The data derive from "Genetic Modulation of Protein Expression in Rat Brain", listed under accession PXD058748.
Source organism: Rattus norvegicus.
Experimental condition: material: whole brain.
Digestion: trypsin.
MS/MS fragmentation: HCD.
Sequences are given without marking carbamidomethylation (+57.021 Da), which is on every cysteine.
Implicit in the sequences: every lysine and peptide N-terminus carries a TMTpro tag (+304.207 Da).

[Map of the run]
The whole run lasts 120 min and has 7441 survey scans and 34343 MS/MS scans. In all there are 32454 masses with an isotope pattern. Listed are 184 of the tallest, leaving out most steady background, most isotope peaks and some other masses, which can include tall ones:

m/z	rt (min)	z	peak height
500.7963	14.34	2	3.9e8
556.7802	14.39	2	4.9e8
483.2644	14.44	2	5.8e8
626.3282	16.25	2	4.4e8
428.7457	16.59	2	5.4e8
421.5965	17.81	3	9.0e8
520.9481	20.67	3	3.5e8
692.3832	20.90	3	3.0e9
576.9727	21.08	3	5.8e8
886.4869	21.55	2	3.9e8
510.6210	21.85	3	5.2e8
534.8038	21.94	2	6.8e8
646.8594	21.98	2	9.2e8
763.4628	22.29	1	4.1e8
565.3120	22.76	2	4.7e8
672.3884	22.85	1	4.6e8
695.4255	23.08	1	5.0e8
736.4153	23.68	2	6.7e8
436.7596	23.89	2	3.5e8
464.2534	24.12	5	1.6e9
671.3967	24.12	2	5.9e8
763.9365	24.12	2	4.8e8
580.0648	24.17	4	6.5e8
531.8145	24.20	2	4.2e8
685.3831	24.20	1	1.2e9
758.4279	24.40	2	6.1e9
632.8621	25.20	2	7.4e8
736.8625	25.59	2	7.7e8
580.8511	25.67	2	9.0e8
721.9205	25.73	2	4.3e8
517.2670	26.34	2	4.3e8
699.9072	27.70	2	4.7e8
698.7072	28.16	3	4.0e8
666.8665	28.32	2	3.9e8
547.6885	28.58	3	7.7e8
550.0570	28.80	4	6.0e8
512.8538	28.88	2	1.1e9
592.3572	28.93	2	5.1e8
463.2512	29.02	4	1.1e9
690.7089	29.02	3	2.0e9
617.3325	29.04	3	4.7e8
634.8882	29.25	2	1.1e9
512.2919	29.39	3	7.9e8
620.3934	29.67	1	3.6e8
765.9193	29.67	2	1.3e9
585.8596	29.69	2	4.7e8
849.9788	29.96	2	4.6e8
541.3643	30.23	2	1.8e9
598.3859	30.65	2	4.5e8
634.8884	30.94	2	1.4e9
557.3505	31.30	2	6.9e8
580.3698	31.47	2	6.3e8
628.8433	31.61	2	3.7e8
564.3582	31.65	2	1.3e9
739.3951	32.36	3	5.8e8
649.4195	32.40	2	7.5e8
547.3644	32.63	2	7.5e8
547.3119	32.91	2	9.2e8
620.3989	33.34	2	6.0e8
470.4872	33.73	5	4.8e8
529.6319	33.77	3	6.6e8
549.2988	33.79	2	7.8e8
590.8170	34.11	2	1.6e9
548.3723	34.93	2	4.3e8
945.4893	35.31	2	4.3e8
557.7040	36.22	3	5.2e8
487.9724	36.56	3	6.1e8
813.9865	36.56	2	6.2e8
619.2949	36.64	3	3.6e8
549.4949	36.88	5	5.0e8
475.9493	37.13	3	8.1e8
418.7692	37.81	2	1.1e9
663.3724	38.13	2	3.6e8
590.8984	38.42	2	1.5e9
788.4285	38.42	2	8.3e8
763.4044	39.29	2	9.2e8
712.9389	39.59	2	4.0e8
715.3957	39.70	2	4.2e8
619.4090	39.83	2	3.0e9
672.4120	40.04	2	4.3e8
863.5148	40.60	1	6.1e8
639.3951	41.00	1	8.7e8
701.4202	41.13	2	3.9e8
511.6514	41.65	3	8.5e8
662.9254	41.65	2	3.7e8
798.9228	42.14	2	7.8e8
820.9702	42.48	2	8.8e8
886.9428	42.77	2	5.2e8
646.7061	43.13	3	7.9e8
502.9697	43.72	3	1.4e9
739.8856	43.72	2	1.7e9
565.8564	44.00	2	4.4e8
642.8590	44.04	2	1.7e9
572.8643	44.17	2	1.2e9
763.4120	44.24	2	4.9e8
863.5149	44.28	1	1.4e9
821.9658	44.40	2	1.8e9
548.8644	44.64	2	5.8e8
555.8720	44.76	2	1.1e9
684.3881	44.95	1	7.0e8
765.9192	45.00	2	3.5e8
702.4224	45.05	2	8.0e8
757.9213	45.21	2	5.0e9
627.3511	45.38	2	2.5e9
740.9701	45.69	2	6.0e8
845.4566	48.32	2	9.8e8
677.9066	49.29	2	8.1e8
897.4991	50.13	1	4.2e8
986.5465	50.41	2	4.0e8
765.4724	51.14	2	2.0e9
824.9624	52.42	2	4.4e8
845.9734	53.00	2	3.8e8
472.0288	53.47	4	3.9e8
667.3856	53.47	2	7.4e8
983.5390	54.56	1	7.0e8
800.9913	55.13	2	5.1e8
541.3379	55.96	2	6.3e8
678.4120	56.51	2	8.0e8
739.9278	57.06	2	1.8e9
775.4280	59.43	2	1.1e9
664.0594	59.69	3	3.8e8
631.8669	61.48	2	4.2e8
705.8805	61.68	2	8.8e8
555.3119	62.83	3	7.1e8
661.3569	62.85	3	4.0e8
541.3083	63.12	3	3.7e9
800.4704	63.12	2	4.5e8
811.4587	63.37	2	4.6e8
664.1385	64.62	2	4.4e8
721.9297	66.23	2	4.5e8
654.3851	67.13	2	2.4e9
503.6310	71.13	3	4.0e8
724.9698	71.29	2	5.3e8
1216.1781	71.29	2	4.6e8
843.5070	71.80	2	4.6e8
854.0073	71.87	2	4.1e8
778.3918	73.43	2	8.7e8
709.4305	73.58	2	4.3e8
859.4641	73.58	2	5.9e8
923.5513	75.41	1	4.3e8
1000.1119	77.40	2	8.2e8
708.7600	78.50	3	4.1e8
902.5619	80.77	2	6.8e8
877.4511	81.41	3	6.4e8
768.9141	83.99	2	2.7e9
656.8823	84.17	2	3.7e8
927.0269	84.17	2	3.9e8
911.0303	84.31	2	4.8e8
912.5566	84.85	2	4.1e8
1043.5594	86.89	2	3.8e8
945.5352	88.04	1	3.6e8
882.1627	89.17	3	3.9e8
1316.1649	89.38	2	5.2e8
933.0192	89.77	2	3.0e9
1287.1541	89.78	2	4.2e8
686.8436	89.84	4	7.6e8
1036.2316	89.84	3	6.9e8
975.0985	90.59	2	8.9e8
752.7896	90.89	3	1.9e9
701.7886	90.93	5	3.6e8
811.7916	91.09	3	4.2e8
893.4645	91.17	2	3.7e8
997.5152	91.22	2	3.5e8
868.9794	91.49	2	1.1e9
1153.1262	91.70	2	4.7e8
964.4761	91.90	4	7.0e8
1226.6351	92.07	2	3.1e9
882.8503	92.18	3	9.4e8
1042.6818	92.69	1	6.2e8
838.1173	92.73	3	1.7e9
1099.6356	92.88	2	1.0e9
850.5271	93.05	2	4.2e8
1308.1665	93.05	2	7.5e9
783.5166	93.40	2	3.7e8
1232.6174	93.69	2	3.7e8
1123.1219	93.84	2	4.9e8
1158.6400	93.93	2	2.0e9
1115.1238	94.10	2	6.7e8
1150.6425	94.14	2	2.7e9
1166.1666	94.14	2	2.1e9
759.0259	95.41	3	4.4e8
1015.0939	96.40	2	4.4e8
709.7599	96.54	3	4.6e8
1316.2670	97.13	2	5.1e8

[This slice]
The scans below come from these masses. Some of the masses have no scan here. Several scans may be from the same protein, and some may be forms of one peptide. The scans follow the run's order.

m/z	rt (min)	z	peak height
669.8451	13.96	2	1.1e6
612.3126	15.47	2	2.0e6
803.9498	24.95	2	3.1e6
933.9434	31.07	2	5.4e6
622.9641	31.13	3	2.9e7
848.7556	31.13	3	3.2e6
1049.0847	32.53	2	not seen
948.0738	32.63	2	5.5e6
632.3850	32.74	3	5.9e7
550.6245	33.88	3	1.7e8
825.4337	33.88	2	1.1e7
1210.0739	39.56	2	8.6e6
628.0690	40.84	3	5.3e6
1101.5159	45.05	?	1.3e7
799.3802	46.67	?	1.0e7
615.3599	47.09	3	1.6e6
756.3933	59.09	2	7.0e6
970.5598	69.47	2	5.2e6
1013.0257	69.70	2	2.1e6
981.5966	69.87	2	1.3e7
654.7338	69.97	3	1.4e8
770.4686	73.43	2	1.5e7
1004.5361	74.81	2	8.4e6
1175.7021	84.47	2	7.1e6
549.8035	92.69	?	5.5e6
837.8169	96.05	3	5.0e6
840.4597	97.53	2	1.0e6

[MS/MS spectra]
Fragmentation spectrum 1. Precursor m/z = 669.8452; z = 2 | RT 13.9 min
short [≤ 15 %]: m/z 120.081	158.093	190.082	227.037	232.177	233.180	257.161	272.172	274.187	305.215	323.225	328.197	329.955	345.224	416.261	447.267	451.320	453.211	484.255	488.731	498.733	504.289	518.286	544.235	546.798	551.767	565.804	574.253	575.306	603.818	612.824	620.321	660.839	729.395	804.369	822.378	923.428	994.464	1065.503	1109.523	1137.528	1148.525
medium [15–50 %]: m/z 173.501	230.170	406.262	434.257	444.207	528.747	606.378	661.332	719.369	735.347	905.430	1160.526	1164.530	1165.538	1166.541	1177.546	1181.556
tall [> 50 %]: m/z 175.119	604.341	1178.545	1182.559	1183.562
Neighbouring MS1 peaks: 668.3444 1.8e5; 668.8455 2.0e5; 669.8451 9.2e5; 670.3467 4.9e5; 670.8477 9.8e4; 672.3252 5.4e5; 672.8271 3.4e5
Explained peaks: {"y1-NH3": 158.093, "y1": 175.119, "y2-NH3": 257.161, "y2": 274.187, "whole tag": 305.215, "y3-NH3": 328.197, "y3": 345.224, "a1": 406.262, "y4": 416.261, "b1": 434.257, "y6": 604.341, "b3": 620.321, "precursor-H2O 2+": 660.839, "precursor-NH3 2+": 661.332, "y7": 719.369, "b4": 735.347, "b5-H2O": 804.369, "b5": 822.378, "y9": 905.430, "b6": 923.428, "b7": 994.464, "b8": 1065.503}
Peptide: EGEDSTAAVR
Conf.: 0.99

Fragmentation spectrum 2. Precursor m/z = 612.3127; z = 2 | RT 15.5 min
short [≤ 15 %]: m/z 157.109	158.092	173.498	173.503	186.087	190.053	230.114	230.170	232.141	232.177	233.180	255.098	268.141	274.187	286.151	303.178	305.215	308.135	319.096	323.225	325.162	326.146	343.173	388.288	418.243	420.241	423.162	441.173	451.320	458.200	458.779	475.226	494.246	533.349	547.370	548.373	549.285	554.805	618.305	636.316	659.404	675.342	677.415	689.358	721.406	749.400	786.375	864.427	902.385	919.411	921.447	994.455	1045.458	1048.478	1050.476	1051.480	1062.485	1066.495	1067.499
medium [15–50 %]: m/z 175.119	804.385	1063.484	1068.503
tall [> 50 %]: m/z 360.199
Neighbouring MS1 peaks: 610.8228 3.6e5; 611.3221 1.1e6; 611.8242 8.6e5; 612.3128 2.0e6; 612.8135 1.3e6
Explained peaks: {"y1-H2O": 157.109, "y1-NH3": 158.092, "y1": 175.119, "int(GQ)": 186.087, "y2-NH3": 286.151, "y2": 303.178, "whole tag": 305.215, "y3-NH3": 343.173, "y3": 360.199, "b1": 420.241, "y4-NH3": 458.200, "y4": 475.226, "b2": 549.285, "b3-H2O": 618.305, "b3": 636.316, "y6": 675.342, "a4": 721.406, "b4": 749.400, "y7-H2O": 786.375, "y7": 804.385, "b5": 864.427, "b6": 921.447}
Peptide: DESLDGQR
Conf.: 0.99

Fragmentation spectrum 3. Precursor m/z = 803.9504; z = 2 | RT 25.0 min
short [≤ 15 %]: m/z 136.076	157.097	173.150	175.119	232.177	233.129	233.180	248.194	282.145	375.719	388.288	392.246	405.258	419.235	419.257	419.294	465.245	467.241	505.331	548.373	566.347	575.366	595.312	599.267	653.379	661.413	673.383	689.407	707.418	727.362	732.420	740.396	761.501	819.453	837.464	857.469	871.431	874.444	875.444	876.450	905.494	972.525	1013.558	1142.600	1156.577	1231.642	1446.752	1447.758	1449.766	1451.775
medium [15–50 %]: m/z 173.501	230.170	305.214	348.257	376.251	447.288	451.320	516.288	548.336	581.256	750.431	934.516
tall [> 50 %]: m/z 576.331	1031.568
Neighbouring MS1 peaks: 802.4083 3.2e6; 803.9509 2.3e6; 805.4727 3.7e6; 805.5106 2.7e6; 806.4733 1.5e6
Explained peaks: {"int(PPS)": 282.145, "whole tag": 305.214, "a1": 348.257, "b1": 376.251, "y5 2+": 419.235, "a2": 419.294, "b2": 447.288, "y1": 451.320, "y7 2+": 516.288, "a3": 548.336, "y2": 566.347, "b3": 576.331, "int(PPSPSD)": 581.256, "y3": 653.379, "b4": 673.383, "y4-H2O": 732.420, "y4": 750.431, "y5-H2O": 819.453, "y5": 837.464, "b6": 857.469, "y6": 934.516, "y7-H2O": 1013.558, "y7": 1031.568, "y8-H2O": 1142.600, "b9": 1156.577, "y9": 1231.642}
Peptide: AAEPPSPSDK
Conf.: 0.99

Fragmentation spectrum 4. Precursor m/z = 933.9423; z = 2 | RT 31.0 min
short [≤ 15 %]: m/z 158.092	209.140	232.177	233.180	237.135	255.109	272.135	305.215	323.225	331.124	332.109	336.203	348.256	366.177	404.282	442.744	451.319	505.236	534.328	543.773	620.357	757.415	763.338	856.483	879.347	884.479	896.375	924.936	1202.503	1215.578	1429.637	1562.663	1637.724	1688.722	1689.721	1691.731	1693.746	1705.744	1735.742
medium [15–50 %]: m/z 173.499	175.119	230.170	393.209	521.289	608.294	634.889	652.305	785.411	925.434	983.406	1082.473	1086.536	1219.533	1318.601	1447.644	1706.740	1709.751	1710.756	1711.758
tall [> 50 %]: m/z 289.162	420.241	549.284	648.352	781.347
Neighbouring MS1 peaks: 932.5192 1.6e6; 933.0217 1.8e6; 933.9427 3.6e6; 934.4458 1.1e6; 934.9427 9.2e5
Explained peaks: {"y1-NH3": 158.092, "y1": 175.119, "int(VH-CO)": 209.140, "int(VH)": 237.135, "y2-NH3": 272.135, "y2": 289.162, "whole tag": 305.215, "int(SEN)": 331.124, "int(SDE)": 332.109, "int(VHV)": 336.203, "int(EVH)": 366.177, "b1": 420.241, "y4": 505.236, "a2": 521.289, "b7 2+": 543.773, "b2": 549.284, "b8 2+": 608.294, "a3": 620.357, "b3": 648.352, "y5": 652.305, "a4": 757.415, "y6-H2O": 763.338, "y6": 781.347, "b4": 785.411, "a5": 856.483, "y7-NH3": 879.347, "b5": 884.479, "y7": 896.375, "precursor-H2O 2+": 924.936, "precursor-NH3 2+": 925.434, "y8": 983.406, "y9": 1082.473, "b7": 1086.536, "y10-NH3": 1202.503, "b8": 1215.578, "y10": 1219.533, "y11": 1318.601, "y12-H2O": 1429.637, "y12": 1447.644}
Peptide: DEVHVSDEFSENR
Conf.: 0.99

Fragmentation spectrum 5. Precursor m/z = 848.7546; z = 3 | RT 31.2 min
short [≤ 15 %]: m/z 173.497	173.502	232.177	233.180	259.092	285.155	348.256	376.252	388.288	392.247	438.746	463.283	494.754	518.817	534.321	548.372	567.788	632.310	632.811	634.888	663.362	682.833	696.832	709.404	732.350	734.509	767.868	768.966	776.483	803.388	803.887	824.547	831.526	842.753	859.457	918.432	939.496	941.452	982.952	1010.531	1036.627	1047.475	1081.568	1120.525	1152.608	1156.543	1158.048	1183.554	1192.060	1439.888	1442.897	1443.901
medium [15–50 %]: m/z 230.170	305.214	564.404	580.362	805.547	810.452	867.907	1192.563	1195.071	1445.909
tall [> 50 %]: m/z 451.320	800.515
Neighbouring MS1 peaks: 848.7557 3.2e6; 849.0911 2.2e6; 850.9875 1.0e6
Explained peaks: {"whole tag": 305.214, "a1": 348.256, "b1": 376.252, "b6 2+": 438.746, "y1": 451.320, "b2": 463.283, "b7-NH3 2+": 494.754, "b3": 534.321, "b8 2+": 567.788, "y2": 580.362, "b9 2+": 632.310, "y9-NH3 2+": 632.811, "b4": 663.362, "b10 2+": 696.832, "y3": 709.404, "b11 2+": 732.350, "b12 2+": 767.868, "b13 2+": 803.388, "b13 2+ 13C": 803.887, "y4": 810.452, "precursor-H2O 3+": 842.753, "b6-NH3": 859.457, "b14 2+": 867.907, "b15 2+": 918.432, "y5": 939.496, "y14 2+": 941.452, "b16 2+": 982.952, "y6": 1010.531, "b17 2+": 1047.475, "y7": 1081.568, "y8": 1152.608}
Peptide: ASAEGREEEEAAAETEEK
Conf.: 0.99

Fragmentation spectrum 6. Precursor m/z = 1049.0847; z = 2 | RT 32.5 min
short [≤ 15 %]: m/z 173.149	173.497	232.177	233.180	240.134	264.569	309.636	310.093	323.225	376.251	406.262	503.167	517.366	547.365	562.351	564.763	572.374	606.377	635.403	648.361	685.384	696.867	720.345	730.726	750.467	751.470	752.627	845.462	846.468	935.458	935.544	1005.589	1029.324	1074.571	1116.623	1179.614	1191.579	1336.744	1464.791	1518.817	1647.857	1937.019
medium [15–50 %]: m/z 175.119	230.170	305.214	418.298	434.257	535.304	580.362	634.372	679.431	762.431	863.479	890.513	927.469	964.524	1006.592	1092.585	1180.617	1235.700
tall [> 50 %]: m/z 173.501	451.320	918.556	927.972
Explained peaks: {"int(PAA)": 240.134, "whole tag": 305.214, "a1": 406.262, "b1": 434.257, "y1": 451.320, "b2": 535.304, "y2-H2O": 562.351, "y2": 580.362, "a3": 606.377, "b3": 634.372, "y3": 679.431, "y4": 750.467, "b4": 762.431, "b5-H2O": 845.462, "b5": 863.479, "y6": 918.556, "b6": 964.524, "y7": 1005.589, "b7-H2O": 1074.571, "b7": 1092.585, "y8-NH3": 1116.623, "b8": 1179.614}
Peptide: ETVQTTQSPAAVEK
Conf.: 0.99

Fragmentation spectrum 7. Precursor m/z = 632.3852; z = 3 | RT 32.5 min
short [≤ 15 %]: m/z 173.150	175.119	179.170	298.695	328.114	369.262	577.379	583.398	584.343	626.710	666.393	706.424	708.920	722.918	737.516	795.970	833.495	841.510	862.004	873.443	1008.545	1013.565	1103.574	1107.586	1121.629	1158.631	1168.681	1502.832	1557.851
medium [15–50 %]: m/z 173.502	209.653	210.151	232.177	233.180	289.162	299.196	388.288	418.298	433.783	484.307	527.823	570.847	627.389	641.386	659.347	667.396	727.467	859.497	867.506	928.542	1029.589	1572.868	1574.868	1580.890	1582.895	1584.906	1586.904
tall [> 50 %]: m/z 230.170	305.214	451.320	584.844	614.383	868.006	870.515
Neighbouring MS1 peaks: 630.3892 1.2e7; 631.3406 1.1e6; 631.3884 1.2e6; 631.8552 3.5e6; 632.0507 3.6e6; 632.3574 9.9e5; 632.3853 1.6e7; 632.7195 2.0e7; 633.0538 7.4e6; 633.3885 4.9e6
Explained peaks: {"whole tag": 305.214, "b1 2+": 369.262, "b2 2+": 433.783, "y1": 451.320, "b3 2+": 484.307, "b4 2+": 527.823, "b5 2+": 584.844, "y2": 614.383, "precursor-NH3 3+": 626.710, "b6 2+": 641.386, "b7 2+": 722.918, "y3": 727.467, "b1": 737.516, "y4": 841.510, "y5": 928.542, "y6": 1029.589, "y7": 1158.631, "b5": 1168.681}
Peptide: KETSNLYK
Conf.: 0.99

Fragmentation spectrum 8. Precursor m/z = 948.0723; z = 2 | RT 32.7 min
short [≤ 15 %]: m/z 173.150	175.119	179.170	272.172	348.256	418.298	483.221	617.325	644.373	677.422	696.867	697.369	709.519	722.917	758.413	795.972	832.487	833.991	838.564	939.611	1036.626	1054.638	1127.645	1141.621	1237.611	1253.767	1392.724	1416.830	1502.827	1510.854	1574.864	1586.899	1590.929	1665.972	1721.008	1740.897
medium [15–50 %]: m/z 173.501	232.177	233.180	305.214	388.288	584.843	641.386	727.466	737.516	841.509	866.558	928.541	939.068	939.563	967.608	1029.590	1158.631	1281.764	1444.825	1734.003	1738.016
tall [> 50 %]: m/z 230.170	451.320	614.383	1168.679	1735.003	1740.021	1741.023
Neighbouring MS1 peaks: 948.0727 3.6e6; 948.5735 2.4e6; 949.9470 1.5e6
Same neutral mass as scan 7, at another charge and at about the same time. The peaks in common include scan 7's b7 2+, y1, y2, y3, y4, y5, y6 and y7.
Explained peaks: {"whole tag": 305.214, "y1": 451.320, "b5 2+": 584.843, "y2": 614.383, "b6 2+": 641.386, "a1": 709.519, "b7 2+": 722.917, "y3": 727.466, "b1": 737.516, "a2": 838.564, "y4": 841.509, "b2": 866.558, "y5": 928.541, "precursor-H2O 2+": 939.068, "precursor-NH3 2+": 939.563, "a3": 939.611, "b3": 967.608, "y6": 1029.590, "b4-H2O": 1036.626, "b4": 1054.638, "y7": 1158.631, "b5": 1168.679, "a6": 1253.767, "b6": 1281.764, "a7": 1416.830, "b7": 1444.825}
Peptide: KETSNLYK
Conf.: 0.99

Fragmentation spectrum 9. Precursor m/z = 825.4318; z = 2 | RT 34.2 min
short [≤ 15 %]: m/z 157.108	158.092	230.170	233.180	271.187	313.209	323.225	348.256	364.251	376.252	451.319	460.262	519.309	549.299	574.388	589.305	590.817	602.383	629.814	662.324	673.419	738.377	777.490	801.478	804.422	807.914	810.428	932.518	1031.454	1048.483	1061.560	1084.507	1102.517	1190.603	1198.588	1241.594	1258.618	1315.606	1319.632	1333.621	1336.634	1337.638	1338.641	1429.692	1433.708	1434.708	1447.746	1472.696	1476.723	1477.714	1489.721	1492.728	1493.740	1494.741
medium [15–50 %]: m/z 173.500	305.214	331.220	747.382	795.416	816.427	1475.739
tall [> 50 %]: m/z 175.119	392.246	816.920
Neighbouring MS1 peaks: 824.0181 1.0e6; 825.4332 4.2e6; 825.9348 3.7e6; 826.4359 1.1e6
Explained peaks: {"y1-H2O": 157.108, "y1-NH3": 158.092, "y1": 175.119, "whole tag": 305.214, "y2-H2O": 313.209, "y2": 331.220, "a1": 364.251, "b1": 392.246, "y3": 460.262, "a3": 574.388, "y4": 589.305, "b3": 602.383, "y10 2+": 629.814, "b4": 673.419, "b10 2+": 738.377, "b5": 801.478, "precursor-H2O 2+": 816.427, "precursor-NH3 2+": 816.920, "b6": 932.518, "y8-NH3": 1031.454, "y8": 1048.483, "b7": 1061.560, "b8": 1190.603, "y10-NH3": 1241.594, "y10": 1258.618, "a10": 1447.746, "b10": 1475.739}
Peptide: SPLAQMEEERR
Conf.: 0.99

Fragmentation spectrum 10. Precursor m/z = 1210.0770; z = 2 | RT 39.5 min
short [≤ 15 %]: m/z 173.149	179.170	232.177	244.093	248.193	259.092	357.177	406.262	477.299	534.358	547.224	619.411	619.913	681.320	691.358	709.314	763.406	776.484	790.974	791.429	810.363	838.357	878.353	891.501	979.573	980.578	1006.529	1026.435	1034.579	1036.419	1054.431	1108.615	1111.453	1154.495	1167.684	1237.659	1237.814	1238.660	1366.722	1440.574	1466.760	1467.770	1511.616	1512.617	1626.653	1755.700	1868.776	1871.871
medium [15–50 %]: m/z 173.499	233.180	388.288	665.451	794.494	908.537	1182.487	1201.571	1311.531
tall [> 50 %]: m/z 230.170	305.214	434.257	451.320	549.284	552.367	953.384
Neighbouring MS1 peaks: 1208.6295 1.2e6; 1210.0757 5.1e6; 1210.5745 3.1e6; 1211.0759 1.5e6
Explained peaks: {"int(NE)": 244.093, "int(EE)": 259.092, "whole tag": 305.214, "int(NEL)": 357.177, "a1": 406.262, "b1": 434.257, "y1": 451.320, "y2-H2O": 534.358, "b2": 549.284, "y2": 552.367, "y3": 665.451, "a3": 681.320, "b3": 709.314, "y4-H2O": 776.484, "y4": 794.494, "a4": 810.363, "b4": 838.357, "y5": 908.537, "b5": 953.384, "y6": 979.573, "y6 13C": 980.578, "a6": 1026.435, "b6-H2O": 1036.419, "b6": 1054.431, "y7": 1108.615, "b7": 1111.453, "a8": 1154.495, "b8": 1182.487, "precursor-NH3 2+": 1201.571, "y8": 1237.659, "y8 13C": 1238.660, "b9": 1311.531, "b10": 1440.574, "y11": 1466.760, "b11": 1511.616}
Peptide: EDCEDTGAEEANELTK
Conf.: 0.99

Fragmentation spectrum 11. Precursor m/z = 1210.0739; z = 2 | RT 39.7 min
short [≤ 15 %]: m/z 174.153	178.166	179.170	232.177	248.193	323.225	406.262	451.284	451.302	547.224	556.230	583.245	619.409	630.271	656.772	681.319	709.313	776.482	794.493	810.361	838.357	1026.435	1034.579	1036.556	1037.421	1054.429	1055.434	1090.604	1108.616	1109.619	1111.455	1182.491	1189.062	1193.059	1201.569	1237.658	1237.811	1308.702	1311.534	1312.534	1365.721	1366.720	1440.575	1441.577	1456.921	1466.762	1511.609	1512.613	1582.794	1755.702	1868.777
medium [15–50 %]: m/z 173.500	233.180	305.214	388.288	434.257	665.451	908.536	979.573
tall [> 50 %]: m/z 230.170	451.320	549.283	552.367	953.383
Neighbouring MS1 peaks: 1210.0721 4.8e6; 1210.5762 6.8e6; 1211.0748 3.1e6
Same precursor as scan 10 and at about the same time. The peaks in common include scan 10's y2, y3, y4, y5, y6, y7, y8 and y11.
Explained peaks: {"whole tag": 305.214, "a1": 406.262, "b1": 434.257, "y1": 451.320, "b2": 549.283, "y2": 552.367, "y3": 665.451, "a3": 681.319, "b3": 709.313, "y4-H2O": 776.482, "y4": 794.493, "a4": 810.361, "b4": 838.357, "y5": 908.536, "b5": 953.383, "y6": 979.573, "a6": 1026.435, "b6": 1054.429, "b6 13C": 1055.434, "y7-H2O": 1090.604, "y7": 1108.616, "y7 13C": 1109.619, "b7": 1111.455, "b8": 1182.491, "precursor-NH3 2+": 1201.569, "y8": 1237.658, "y9": 1308.702, "b9": 1311.534, "b9 13C": 1312.534, "y10": 1365.721, "b10": 1440.575, "b10 13C": 1441.577, "y11": 1466.762, "b11": 1511.609, "b11 13C": 1512.613}
Peptide: EDCEDTGAEEANELTK
Conf.: 0.99

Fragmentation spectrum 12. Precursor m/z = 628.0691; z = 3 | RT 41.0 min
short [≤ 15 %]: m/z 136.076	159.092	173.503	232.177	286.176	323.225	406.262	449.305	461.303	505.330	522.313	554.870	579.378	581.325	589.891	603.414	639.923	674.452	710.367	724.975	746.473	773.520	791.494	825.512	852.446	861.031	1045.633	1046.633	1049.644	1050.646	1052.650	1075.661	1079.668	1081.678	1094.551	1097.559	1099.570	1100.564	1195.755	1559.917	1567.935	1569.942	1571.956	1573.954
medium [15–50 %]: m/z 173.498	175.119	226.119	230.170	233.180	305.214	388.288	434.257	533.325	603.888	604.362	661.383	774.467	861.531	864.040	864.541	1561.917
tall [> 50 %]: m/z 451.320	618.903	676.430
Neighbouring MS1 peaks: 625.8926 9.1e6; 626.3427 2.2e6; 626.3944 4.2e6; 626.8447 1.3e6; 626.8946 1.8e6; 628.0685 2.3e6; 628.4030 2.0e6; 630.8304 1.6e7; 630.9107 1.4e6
Explained peaks: {"whole tag": 305.214, "a1": 406.262, "b1": 434.257, "y1": 451.320, "a2": 505.330, "b2": 533.325, "y4 2+": 554.870, "y2": 579.378, "int(GLK)": 603.414, "b6 2+": 603.888, "b3": 604.362, "y6 2+": 639.923, "b4": 661.383, "int(AGLK)": 674.452, "y3": 676.430, "y8 2+": 724.975, "a5": 746.473, "b5": 774.467}
Peptide: EVAGLKPQK
Conf.: 0.99

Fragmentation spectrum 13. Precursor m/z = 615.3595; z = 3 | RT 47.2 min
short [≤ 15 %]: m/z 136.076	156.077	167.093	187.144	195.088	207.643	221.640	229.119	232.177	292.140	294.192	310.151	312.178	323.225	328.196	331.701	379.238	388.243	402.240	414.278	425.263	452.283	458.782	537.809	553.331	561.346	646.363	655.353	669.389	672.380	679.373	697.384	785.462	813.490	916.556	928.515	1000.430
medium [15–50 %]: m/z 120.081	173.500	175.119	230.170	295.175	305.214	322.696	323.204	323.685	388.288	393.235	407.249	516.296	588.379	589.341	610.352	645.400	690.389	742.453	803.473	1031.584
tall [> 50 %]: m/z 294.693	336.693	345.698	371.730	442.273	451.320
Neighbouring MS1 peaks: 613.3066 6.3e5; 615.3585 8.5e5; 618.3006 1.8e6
Explained peaks: {"Imm-F": 120.081, "int(GH-CO)": 167.093, "int(GH)": 195.088, "b1 2+": 221.640, "int(LD)": 229.119, "int(PGH)": 292.140, "y2 2+": 294.693, "b2 2+": 295.175, "whole tag": 305.214, "y3 2+": 323.204, "b3-H2O 2+": 336.693, "b3 2+": 345.698, "y4 2+": 371.730, "b4-H2O 2+": 393.235, "b4 2+": 402.240, "y5 2+": 407.249, "a1": 414.278, "b1": 442.273, "y1": 451.320, "b5 2+": 458.782, "b6 2+": 516.296, "a2": 561.346, "y2": 588.379, "b2": 589.341, "y3": 645.400, "b3-H2O": 672.380, "b3": 690.389, "b10 2+": 697.384, "y4": 742.453, "b4-H2O": 785.462, "b4": 803.473, "y5": 813.490, "b5": 916.556, "y6": 928.515, "b6": 1031.584}
Peptide: HFTILDAPGHK
Conf.: 0.99

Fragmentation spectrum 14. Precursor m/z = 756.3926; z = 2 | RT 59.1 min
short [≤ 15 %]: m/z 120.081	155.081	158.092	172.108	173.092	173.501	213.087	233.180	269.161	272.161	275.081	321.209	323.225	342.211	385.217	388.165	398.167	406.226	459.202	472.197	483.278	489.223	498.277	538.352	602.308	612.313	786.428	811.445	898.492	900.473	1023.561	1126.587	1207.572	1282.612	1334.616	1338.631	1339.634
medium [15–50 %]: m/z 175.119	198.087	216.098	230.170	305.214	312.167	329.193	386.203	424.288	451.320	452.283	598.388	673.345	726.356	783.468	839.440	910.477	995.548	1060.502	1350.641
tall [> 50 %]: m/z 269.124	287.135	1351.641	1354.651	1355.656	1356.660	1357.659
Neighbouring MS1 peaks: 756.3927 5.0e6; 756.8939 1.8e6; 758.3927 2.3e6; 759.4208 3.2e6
Explained peaks: {"Imm-F": 120.081, "y1-NH3": 158.092, "y1": 175.119, "whole tag": 305.214, "y3-NH3": 312.167, "y3": 329.193, "int(CNI)": 388.165, "a1": 424.288, "b1": 452.283, "int(CNIA)": 459.202, "y4-NH3": 472.197, "y4": 489.223, "y5": 602.308, "b2": 612.313, "y6": 673.345, "b3": 726.356, "y7": 786.428, "a4": 811.445, "b4": 839.440, "y8": 900.473, "b5": 910.477, "b6": 1023.561, "y9": 1060.502}
Peptide: FCNIALCPGR
Conf.: 0.99

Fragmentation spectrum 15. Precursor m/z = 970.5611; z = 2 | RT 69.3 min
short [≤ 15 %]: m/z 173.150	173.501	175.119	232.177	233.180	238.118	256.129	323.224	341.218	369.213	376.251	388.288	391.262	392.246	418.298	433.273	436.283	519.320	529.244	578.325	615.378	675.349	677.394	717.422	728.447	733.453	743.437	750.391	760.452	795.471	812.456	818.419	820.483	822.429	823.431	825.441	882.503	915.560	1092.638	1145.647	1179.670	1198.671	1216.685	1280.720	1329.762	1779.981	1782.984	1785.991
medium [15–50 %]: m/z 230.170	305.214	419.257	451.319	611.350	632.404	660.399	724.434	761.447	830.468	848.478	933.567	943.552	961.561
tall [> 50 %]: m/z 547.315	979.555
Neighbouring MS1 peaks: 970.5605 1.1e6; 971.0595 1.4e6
Explained peaks: {"int(PSA-H2O)": 238.118, "int(PSA)": 256.129, "whole tag": 305.214, "int(LPSA)": 369.213, "a1": 391.262, "b1": 419.257, "y1": 451.319, "a2": 519.320, "int(PSAIC)": 529.244, "b2": 547.315, "y2": 611.350, "a3": 632.404, "b3": 660.399, "y3": 724.434, "a4": 733.453, "b4-H2O": 743.437, "b4": 761.447, "y4": 795.471, "a5": 820.483, "b5-H2O": 830.468, "b5": 848.478, "y5": 882.503, "a6": 933.567, "b6-H2O": 943.552, "b6": 961.561, "y6": 979.555, "y7": 1092.638, "b8": 1145.647, "y8": 1179.670, "b9-H2O": 1198.671, "b9": 1216.685, "y9": 1280.720, "b10": 1329.762}
Peptide: NQLTSLPSAICK
Conf.: 0.99

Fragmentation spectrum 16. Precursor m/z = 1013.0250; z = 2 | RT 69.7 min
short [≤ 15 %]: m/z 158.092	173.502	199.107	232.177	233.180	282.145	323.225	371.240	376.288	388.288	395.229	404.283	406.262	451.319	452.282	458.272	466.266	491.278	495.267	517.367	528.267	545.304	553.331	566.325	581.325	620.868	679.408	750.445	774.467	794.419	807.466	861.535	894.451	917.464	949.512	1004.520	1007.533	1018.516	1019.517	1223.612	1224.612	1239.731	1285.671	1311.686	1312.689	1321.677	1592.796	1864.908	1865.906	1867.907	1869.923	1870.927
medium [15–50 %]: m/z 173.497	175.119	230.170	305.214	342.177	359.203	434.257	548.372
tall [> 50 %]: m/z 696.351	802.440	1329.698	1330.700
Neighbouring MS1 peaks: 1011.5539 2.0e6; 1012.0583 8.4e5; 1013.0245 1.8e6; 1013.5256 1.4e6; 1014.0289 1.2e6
Explained peaks: {"y1-NH3": 158.092, "y1": 175.119, "int(PT)": 199.107, "whole tag": 305.214, "y3-NH3": 342.177, "y3": 359.203, "a1": 406.262, "b1": 434.257, "y4": 458.272, "int(PTITD)": 528.267, "y5": 545.304, "a2": 553.331, "b2": 581.325, "b3": 696.351, "y8": 802.440, "b5": 894.451, "y9": 917.464, "precursor-NH3 2+": 1004.520, "b6": 1007.533, "y10": 1018.516, "y10 13C": 1019.517, "b8": 1223.612, "b8 13C": 1224.612, "y13-H2O": 1311.686, "y13-H2O 13C": 1312.689, "y13": 1329.698}
Peptide: EFDPTITDGSLSVPSR
Conf.: 0.99
Probably mixed in: ADTTTPTTIDPIHEPPSLAPEPK, 3+, precursor 1012.88. Ions: y1 451.319, b2 491.278, y2 548.372, y4 774.467, b5 794.419, y9 1239.731, b10 1321.677

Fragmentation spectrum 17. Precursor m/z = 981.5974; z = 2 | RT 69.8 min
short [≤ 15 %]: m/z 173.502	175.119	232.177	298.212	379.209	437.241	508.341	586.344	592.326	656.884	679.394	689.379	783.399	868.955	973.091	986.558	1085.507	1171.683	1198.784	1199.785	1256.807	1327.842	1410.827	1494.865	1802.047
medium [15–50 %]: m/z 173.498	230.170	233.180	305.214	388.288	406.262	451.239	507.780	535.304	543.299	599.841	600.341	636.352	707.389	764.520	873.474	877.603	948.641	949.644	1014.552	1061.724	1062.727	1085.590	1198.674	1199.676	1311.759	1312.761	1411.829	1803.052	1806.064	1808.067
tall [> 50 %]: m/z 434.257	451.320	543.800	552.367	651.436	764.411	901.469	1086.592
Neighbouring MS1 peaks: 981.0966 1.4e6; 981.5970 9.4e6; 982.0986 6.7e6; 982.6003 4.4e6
Explained peaks: {"int(LAL)": 298.212, "whole tag": 305.214, "int(AGHL)": 379.209, "a1": 406.262, "b1": 434.257, "b6 2+": 451.239, "y1": 451.320, "b7 2+": 507.780, "b2": 535.304, "b8 2+": 543.299, "y2": 552.367, "b9 2+": 599.841, "b9 2+ 13C": 600.341, "b3": 636.352, "y3": 651.436, "a4": 679.394, "b4-H2O": 689.379, "b4": 707.389, "b5": 764.411, "y4": 764.520, "a6": 873.474, "y5": 877.603, "b6": 901.469, "y6": 948.641, "y6 13C": 949.644, "precursor-NH3 2+": 973.091, "a7": 986.558, "b7": 1014.552, "y7": 1061.724, "b8": 1085.590, "b8 13C": 1086.592, "b9": 1198.674, "y8": 1198.784, "b9 13C": 1199.676, "y8 13C": 1199.785, "b10": 1311.759, "b11": 1410.827}
Peptide: ETTAGHLALLVTK
Conf.: 0.99

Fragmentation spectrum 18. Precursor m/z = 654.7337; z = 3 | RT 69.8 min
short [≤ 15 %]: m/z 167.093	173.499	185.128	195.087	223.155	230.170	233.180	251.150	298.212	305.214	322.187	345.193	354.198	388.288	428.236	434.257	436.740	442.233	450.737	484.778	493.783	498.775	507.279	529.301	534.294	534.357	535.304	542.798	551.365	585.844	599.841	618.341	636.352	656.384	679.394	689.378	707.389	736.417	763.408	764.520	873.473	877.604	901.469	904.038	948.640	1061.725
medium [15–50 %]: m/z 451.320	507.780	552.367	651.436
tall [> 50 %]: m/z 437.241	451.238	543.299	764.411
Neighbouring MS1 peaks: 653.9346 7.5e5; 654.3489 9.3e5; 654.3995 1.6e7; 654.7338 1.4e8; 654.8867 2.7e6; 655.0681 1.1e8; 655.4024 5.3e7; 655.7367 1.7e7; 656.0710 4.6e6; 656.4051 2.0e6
Same neutral mass as scan 17, in a different charge state and at about the same time. The peaks in common include scan 17's b9 2+, y1, y2, y3, y4, y5, y6 and y7.
Explained peaks: {"int(GH-CO)": 167.093, "int(LA)": 185.128, "int(GH)": 195.087, "int(HL-CO)": 223.155, "int(HL)": 251.150, "int(LAL)": 298.212, "whole tag": 305.214, "int(HLA)": 322.187, "b1": 434.257, "b6-H2O 2+": 442.233, "b6 2+": 451.238, "y1": 451.320, "b7-H2O 2+": 498.775, "b7 2+": 507.780, "b8-H2O 2+": 534.294, "y2-H2O": 534.357, "b2": 535.304, "b8 2+": 543.299, "y2": 552.367, "b9 2+": 599.841, "b3-H2O": 618.341, "b3": 636.352, "y3": 651.436, "b10 2+": 656.384, "a4": 679.394, "b4-H2O": 689.378, "b4": 707.389, "a5": 736.417, "b5": 764.411, "y4": 764.520, "a6": 873.473, "y5": 877.604, "b6": 901.469, "y6": 948.640, "y7": 1061.725}
Peptide: ETTAGHLALLVTK
Conf.: 0.99

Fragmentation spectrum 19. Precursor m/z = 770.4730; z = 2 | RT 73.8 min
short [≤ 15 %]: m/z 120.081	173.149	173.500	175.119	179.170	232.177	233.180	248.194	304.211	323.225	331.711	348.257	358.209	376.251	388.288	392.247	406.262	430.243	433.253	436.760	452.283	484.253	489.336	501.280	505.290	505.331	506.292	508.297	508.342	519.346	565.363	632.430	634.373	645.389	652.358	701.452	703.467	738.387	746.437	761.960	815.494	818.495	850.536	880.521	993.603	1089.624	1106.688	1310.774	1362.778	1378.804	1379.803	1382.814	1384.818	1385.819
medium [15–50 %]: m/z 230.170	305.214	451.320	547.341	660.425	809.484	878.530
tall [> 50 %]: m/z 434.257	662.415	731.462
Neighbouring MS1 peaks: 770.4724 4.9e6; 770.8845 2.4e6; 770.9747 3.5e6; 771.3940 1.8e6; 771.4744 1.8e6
Explained peaks: {"Imm-F": 120.081, "whole tag": 305.214, "a1": 406.262, "b1": 434.257, "y1": 451.320, "a2": 519.346, "b2": 547.341, "y2": 565.363, "a3": 632.430, "y3-NH3": 645.389, "b3": 660.425, "y3": 662.415, "a4": 703.467, "b4": 731.462, "precursor-NH3 2+": 761.960, "y4": 809.484, "a5": 850.536, "b5": 878.530, "y5": 880.521, "y6": 993.603, "b7": 1089.624, "y7": 1106.688}
Peptide: EILAFPNK
Conf.: 0.98

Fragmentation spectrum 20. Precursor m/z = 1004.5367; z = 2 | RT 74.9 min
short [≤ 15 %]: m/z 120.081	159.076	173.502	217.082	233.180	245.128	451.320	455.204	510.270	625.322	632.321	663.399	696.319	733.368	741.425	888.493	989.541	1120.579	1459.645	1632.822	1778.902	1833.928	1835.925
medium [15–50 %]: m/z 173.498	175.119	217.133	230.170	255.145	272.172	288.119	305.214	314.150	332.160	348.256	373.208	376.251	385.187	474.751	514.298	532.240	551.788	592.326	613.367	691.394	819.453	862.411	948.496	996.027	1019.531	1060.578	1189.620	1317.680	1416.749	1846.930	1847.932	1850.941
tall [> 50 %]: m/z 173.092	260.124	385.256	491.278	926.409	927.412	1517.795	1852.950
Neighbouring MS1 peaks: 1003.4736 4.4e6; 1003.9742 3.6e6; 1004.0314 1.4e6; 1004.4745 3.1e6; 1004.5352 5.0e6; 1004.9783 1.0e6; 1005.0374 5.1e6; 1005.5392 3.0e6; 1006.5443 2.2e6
Explained peaks: {"Imm-F": 120.081, "int(AT)": 173.092, "y1": 175.119, "int(DT)": 217.082, "y2-NH3": 255.145, "y2": 272.172, "whole tag": 305.214, "a1": 348.256, "b1": 376.251, "y3": 385.256, "b2": 491.278, "y4": 514.298, "b3": 592.326, "y5": 613.367, "a4": 663.399, "b4": 691.394, "y6": 741.425, "b5": 819.453, "y7": 888.493, "b6": 948.496, "y8": 989.541, "precursor-NH3 2+": 996.027, "b7": 1019.531, "y9": 1060.578, "b8": 1120.579, "y10": 1189.620, "y11": 1317.680, "y12": 1416.749, "y13": 1517.795, "y14": 1632.822}
Peptide: ADTVQEATFQVELPR
Conf.: 0.99

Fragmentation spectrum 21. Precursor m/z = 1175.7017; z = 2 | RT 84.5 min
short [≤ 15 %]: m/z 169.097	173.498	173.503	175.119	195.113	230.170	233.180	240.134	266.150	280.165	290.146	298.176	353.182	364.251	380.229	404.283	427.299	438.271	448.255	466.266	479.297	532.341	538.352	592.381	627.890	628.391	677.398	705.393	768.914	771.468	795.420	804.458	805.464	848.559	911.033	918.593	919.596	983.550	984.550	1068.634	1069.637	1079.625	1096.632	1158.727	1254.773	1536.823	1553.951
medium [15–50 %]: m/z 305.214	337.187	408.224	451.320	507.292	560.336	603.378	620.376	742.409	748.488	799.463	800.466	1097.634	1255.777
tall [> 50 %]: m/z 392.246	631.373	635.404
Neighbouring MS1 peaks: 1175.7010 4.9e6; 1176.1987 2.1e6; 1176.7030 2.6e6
Explained peaks: {"int(PA)": 169.097, "int(PP)": 195.113, "int(PAA)": 240.134, "int(PAP)": 266.150, "int(PSL-H2O)": 280.165, "int(PSL)": 298.176, "whole tag": 305.214, "int(PAAP)": 337.187, "int(PAPS)": 353.182, "a1": 364.251, "b1": 392.246, "int(PAAPA)": 408.224, "y1": 451.320, "int(PAPSL)": 466.266, "int(PPAAAV)": 507.292, "a3": 532.341, "y2": 538.352, "b3": 560.336, "a4": 603.378, "y10 2+": 627.890, "y10 2+ 13C": 628.391, "b4": 631.373, "y3": 635.404, "y4": 748.488, "a6": 771.468, "b6": 799.463, "b6 13C": 800.466, "y6": 918.593, "b8": 983.550, "a9": 1068.634, "a9 13C": 1069.637, "b9": 1096.632, "y10": 1254.773}
Peptide: SPAAPAPSLPPAAAVLPSK
Conf.: 0.99

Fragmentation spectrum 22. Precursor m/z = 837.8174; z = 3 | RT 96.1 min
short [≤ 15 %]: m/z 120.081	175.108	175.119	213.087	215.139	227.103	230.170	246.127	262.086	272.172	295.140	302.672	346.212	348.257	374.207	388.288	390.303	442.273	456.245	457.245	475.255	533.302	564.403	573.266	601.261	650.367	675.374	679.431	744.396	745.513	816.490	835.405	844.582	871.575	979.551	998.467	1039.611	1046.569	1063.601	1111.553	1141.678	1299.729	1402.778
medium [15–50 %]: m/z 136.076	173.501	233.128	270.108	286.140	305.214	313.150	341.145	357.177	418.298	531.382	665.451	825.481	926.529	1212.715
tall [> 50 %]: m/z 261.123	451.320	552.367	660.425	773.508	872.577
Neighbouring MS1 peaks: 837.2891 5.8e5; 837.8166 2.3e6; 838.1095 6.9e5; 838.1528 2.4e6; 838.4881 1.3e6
Explained peaks: {"Imm-Y": 136.076, "int(PD)": 213.087, "int(IT)": 215.139, "int(PY-CO)": 233.128, "int(PY)": 261.123, "int(TC)": 262.086, "int(PDG)": 270.108, "whole tag": 305.214, "int(PDGA)": 341.145, "int(PYI)": 374.207, "a1": 390.303, "b1": 418.298, "y1": 451.320, "int(PYIT)": 475.255, "b2": 531.382, "y2": 552.367, "int(PDGAPY)": 601.261, "y8 2+": 650.367, "b3": 660.425, "y3": 665.451, "a4": 745.513, "b4": 773.508, "y4": 825.481, "a5": 844.582, "b5": 872.577, "y5": 926.529, "y6": 1039.611, "b8": 1141.678, "b9": 1212.715, "y8": 1299.729}
Peptide: IIELVPDGAPYITCITK
Conf.: 0.99

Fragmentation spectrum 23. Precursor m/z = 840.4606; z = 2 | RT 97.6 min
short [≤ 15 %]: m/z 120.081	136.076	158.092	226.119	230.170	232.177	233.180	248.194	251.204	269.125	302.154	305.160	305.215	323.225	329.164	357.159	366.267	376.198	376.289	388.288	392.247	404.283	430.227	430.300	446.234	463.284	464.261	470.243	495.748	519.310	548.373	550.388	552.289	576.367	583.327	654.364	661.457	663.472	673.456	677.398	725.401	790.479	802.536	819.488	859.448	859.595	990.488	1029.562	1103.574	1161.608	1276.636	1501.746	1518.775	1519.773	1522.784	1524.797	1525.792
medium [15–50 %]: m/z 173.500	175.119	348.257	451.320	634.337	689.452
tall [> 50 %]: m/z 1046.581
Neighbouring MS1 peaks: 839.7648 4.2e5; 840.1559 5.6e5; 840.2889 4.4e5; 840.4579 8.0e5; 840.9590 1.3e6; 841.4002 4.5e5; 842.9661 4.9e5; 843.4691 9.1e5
Explained peaks: {"Imm-F": 120.081, "y1-NH3": 158.092, "y1": 175.119, "int(PAG)": 226.119, "int(GML)": 302.154, "y2-NH3": 305.160, "whole tag": 305.215, "int(PAGM)": 357.159, "y3-NH3": 376.198, "a1": 376.289, "b1": 404.283, "y4": 464.261, "int(PAGML)": 470.243, "b2": 519.310, "int(PAGMLL)": 583.327, "b3": 634.337, "b6": 859.448, "b7": 990.488, "y10-NH3": 1029.562, "y10": 1046.581, "b8": 1103.574, "y11": 1161.608, "y12": 1276.636}
Peptide: VDDPAGMLLAAFR
Conf.: 0.99

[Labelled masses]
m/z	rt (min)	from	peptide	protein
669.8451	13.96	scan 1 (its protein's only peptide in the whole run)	EGEDSTAAVR	Slc13a3 (rests on one peptide)
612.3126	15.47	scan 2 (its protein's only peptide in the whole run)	DESLDGQR	Trip4 (rests on one peptide)
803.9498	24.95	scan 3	AAEPPSPSDK	Supv3l1
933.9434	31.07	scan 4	DEVHVSDEFSENR	Rtn4
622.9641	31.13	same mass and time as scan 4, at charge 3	DEVHVSDEFSENR	Rtn4
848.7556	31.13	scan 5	ASAEGREEEEAAAETEEK	Flii
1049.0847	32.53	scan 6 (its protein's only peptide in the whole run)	ETVQTTQSPAAVEK	Scaf8 (rests on one peptide)
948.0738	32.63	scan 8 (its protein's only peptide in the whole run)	KETSNLYK	Nipsnap1 (rests on one peptide)
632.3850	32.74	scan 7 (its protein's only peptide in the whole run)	KETSNLYK	Nipsnap1 (rests on one peptide)
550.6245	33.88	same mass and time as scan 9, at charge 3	SPLAQMEEERR	Septin7
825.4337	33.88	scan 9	SPLAQMEEERR	Septin7
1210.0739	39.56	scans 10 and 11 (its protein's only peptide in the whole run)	EDCEDTGAEEANELTK	Adcy9 (rests on one peptide)
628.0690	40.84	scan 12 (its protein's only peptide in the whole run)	EVAGLKPQK	Ppp1r16a (rests on one peptide)
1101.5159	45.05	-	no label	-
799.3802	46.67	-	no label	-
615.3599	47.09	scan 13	HFTILDAPGHK	Gspt1
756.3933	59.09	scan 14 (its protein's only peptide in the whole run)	FCNIALCPGR	Adgrb1 (rests on one peptide)
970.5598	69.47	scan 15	NQLTSLPSAICK	Flii
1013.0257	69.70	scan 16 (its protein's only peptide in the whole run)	EFDPTITDGSLSVPSR	Cald1 (rests on one peptide)
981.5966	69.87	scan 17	ETTAGHLALLVTK	Slc12a5
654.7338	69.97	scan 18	ETTAGHLALLVTK	Slc12a5
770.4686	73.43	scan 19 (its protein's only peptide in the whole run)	EILAFPNK	Abca8a (rests on one peptide)
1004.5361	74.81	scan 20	ADTVQEATFQVELPR	Itih4
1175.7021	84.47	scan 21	SPAAPAPSLPPAAAVLPSK	Rtn4
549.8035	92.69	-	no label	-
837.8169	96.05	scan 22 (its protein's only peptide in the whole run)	IIELVPDGAPYITCITK	Atp1b3 (rests on one peptide)
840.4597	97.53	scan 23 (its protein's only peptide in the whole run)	VDDPAGMLLAAFR	Tapbp (rests on one peptide)

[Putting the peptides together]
- Scans 4 and 21: 2 peptides of Reticulon-4 (Rtn4, Q9JK11). These scans cover residues 111-129 and 901-913 of its 1163 residues.
- Scans 5 and 15: 2 peptides of Protein flightless-1 homolog (Flii, Q5RKI5). These scans cover residues 279-290 and 959-976 of its 1270 residues.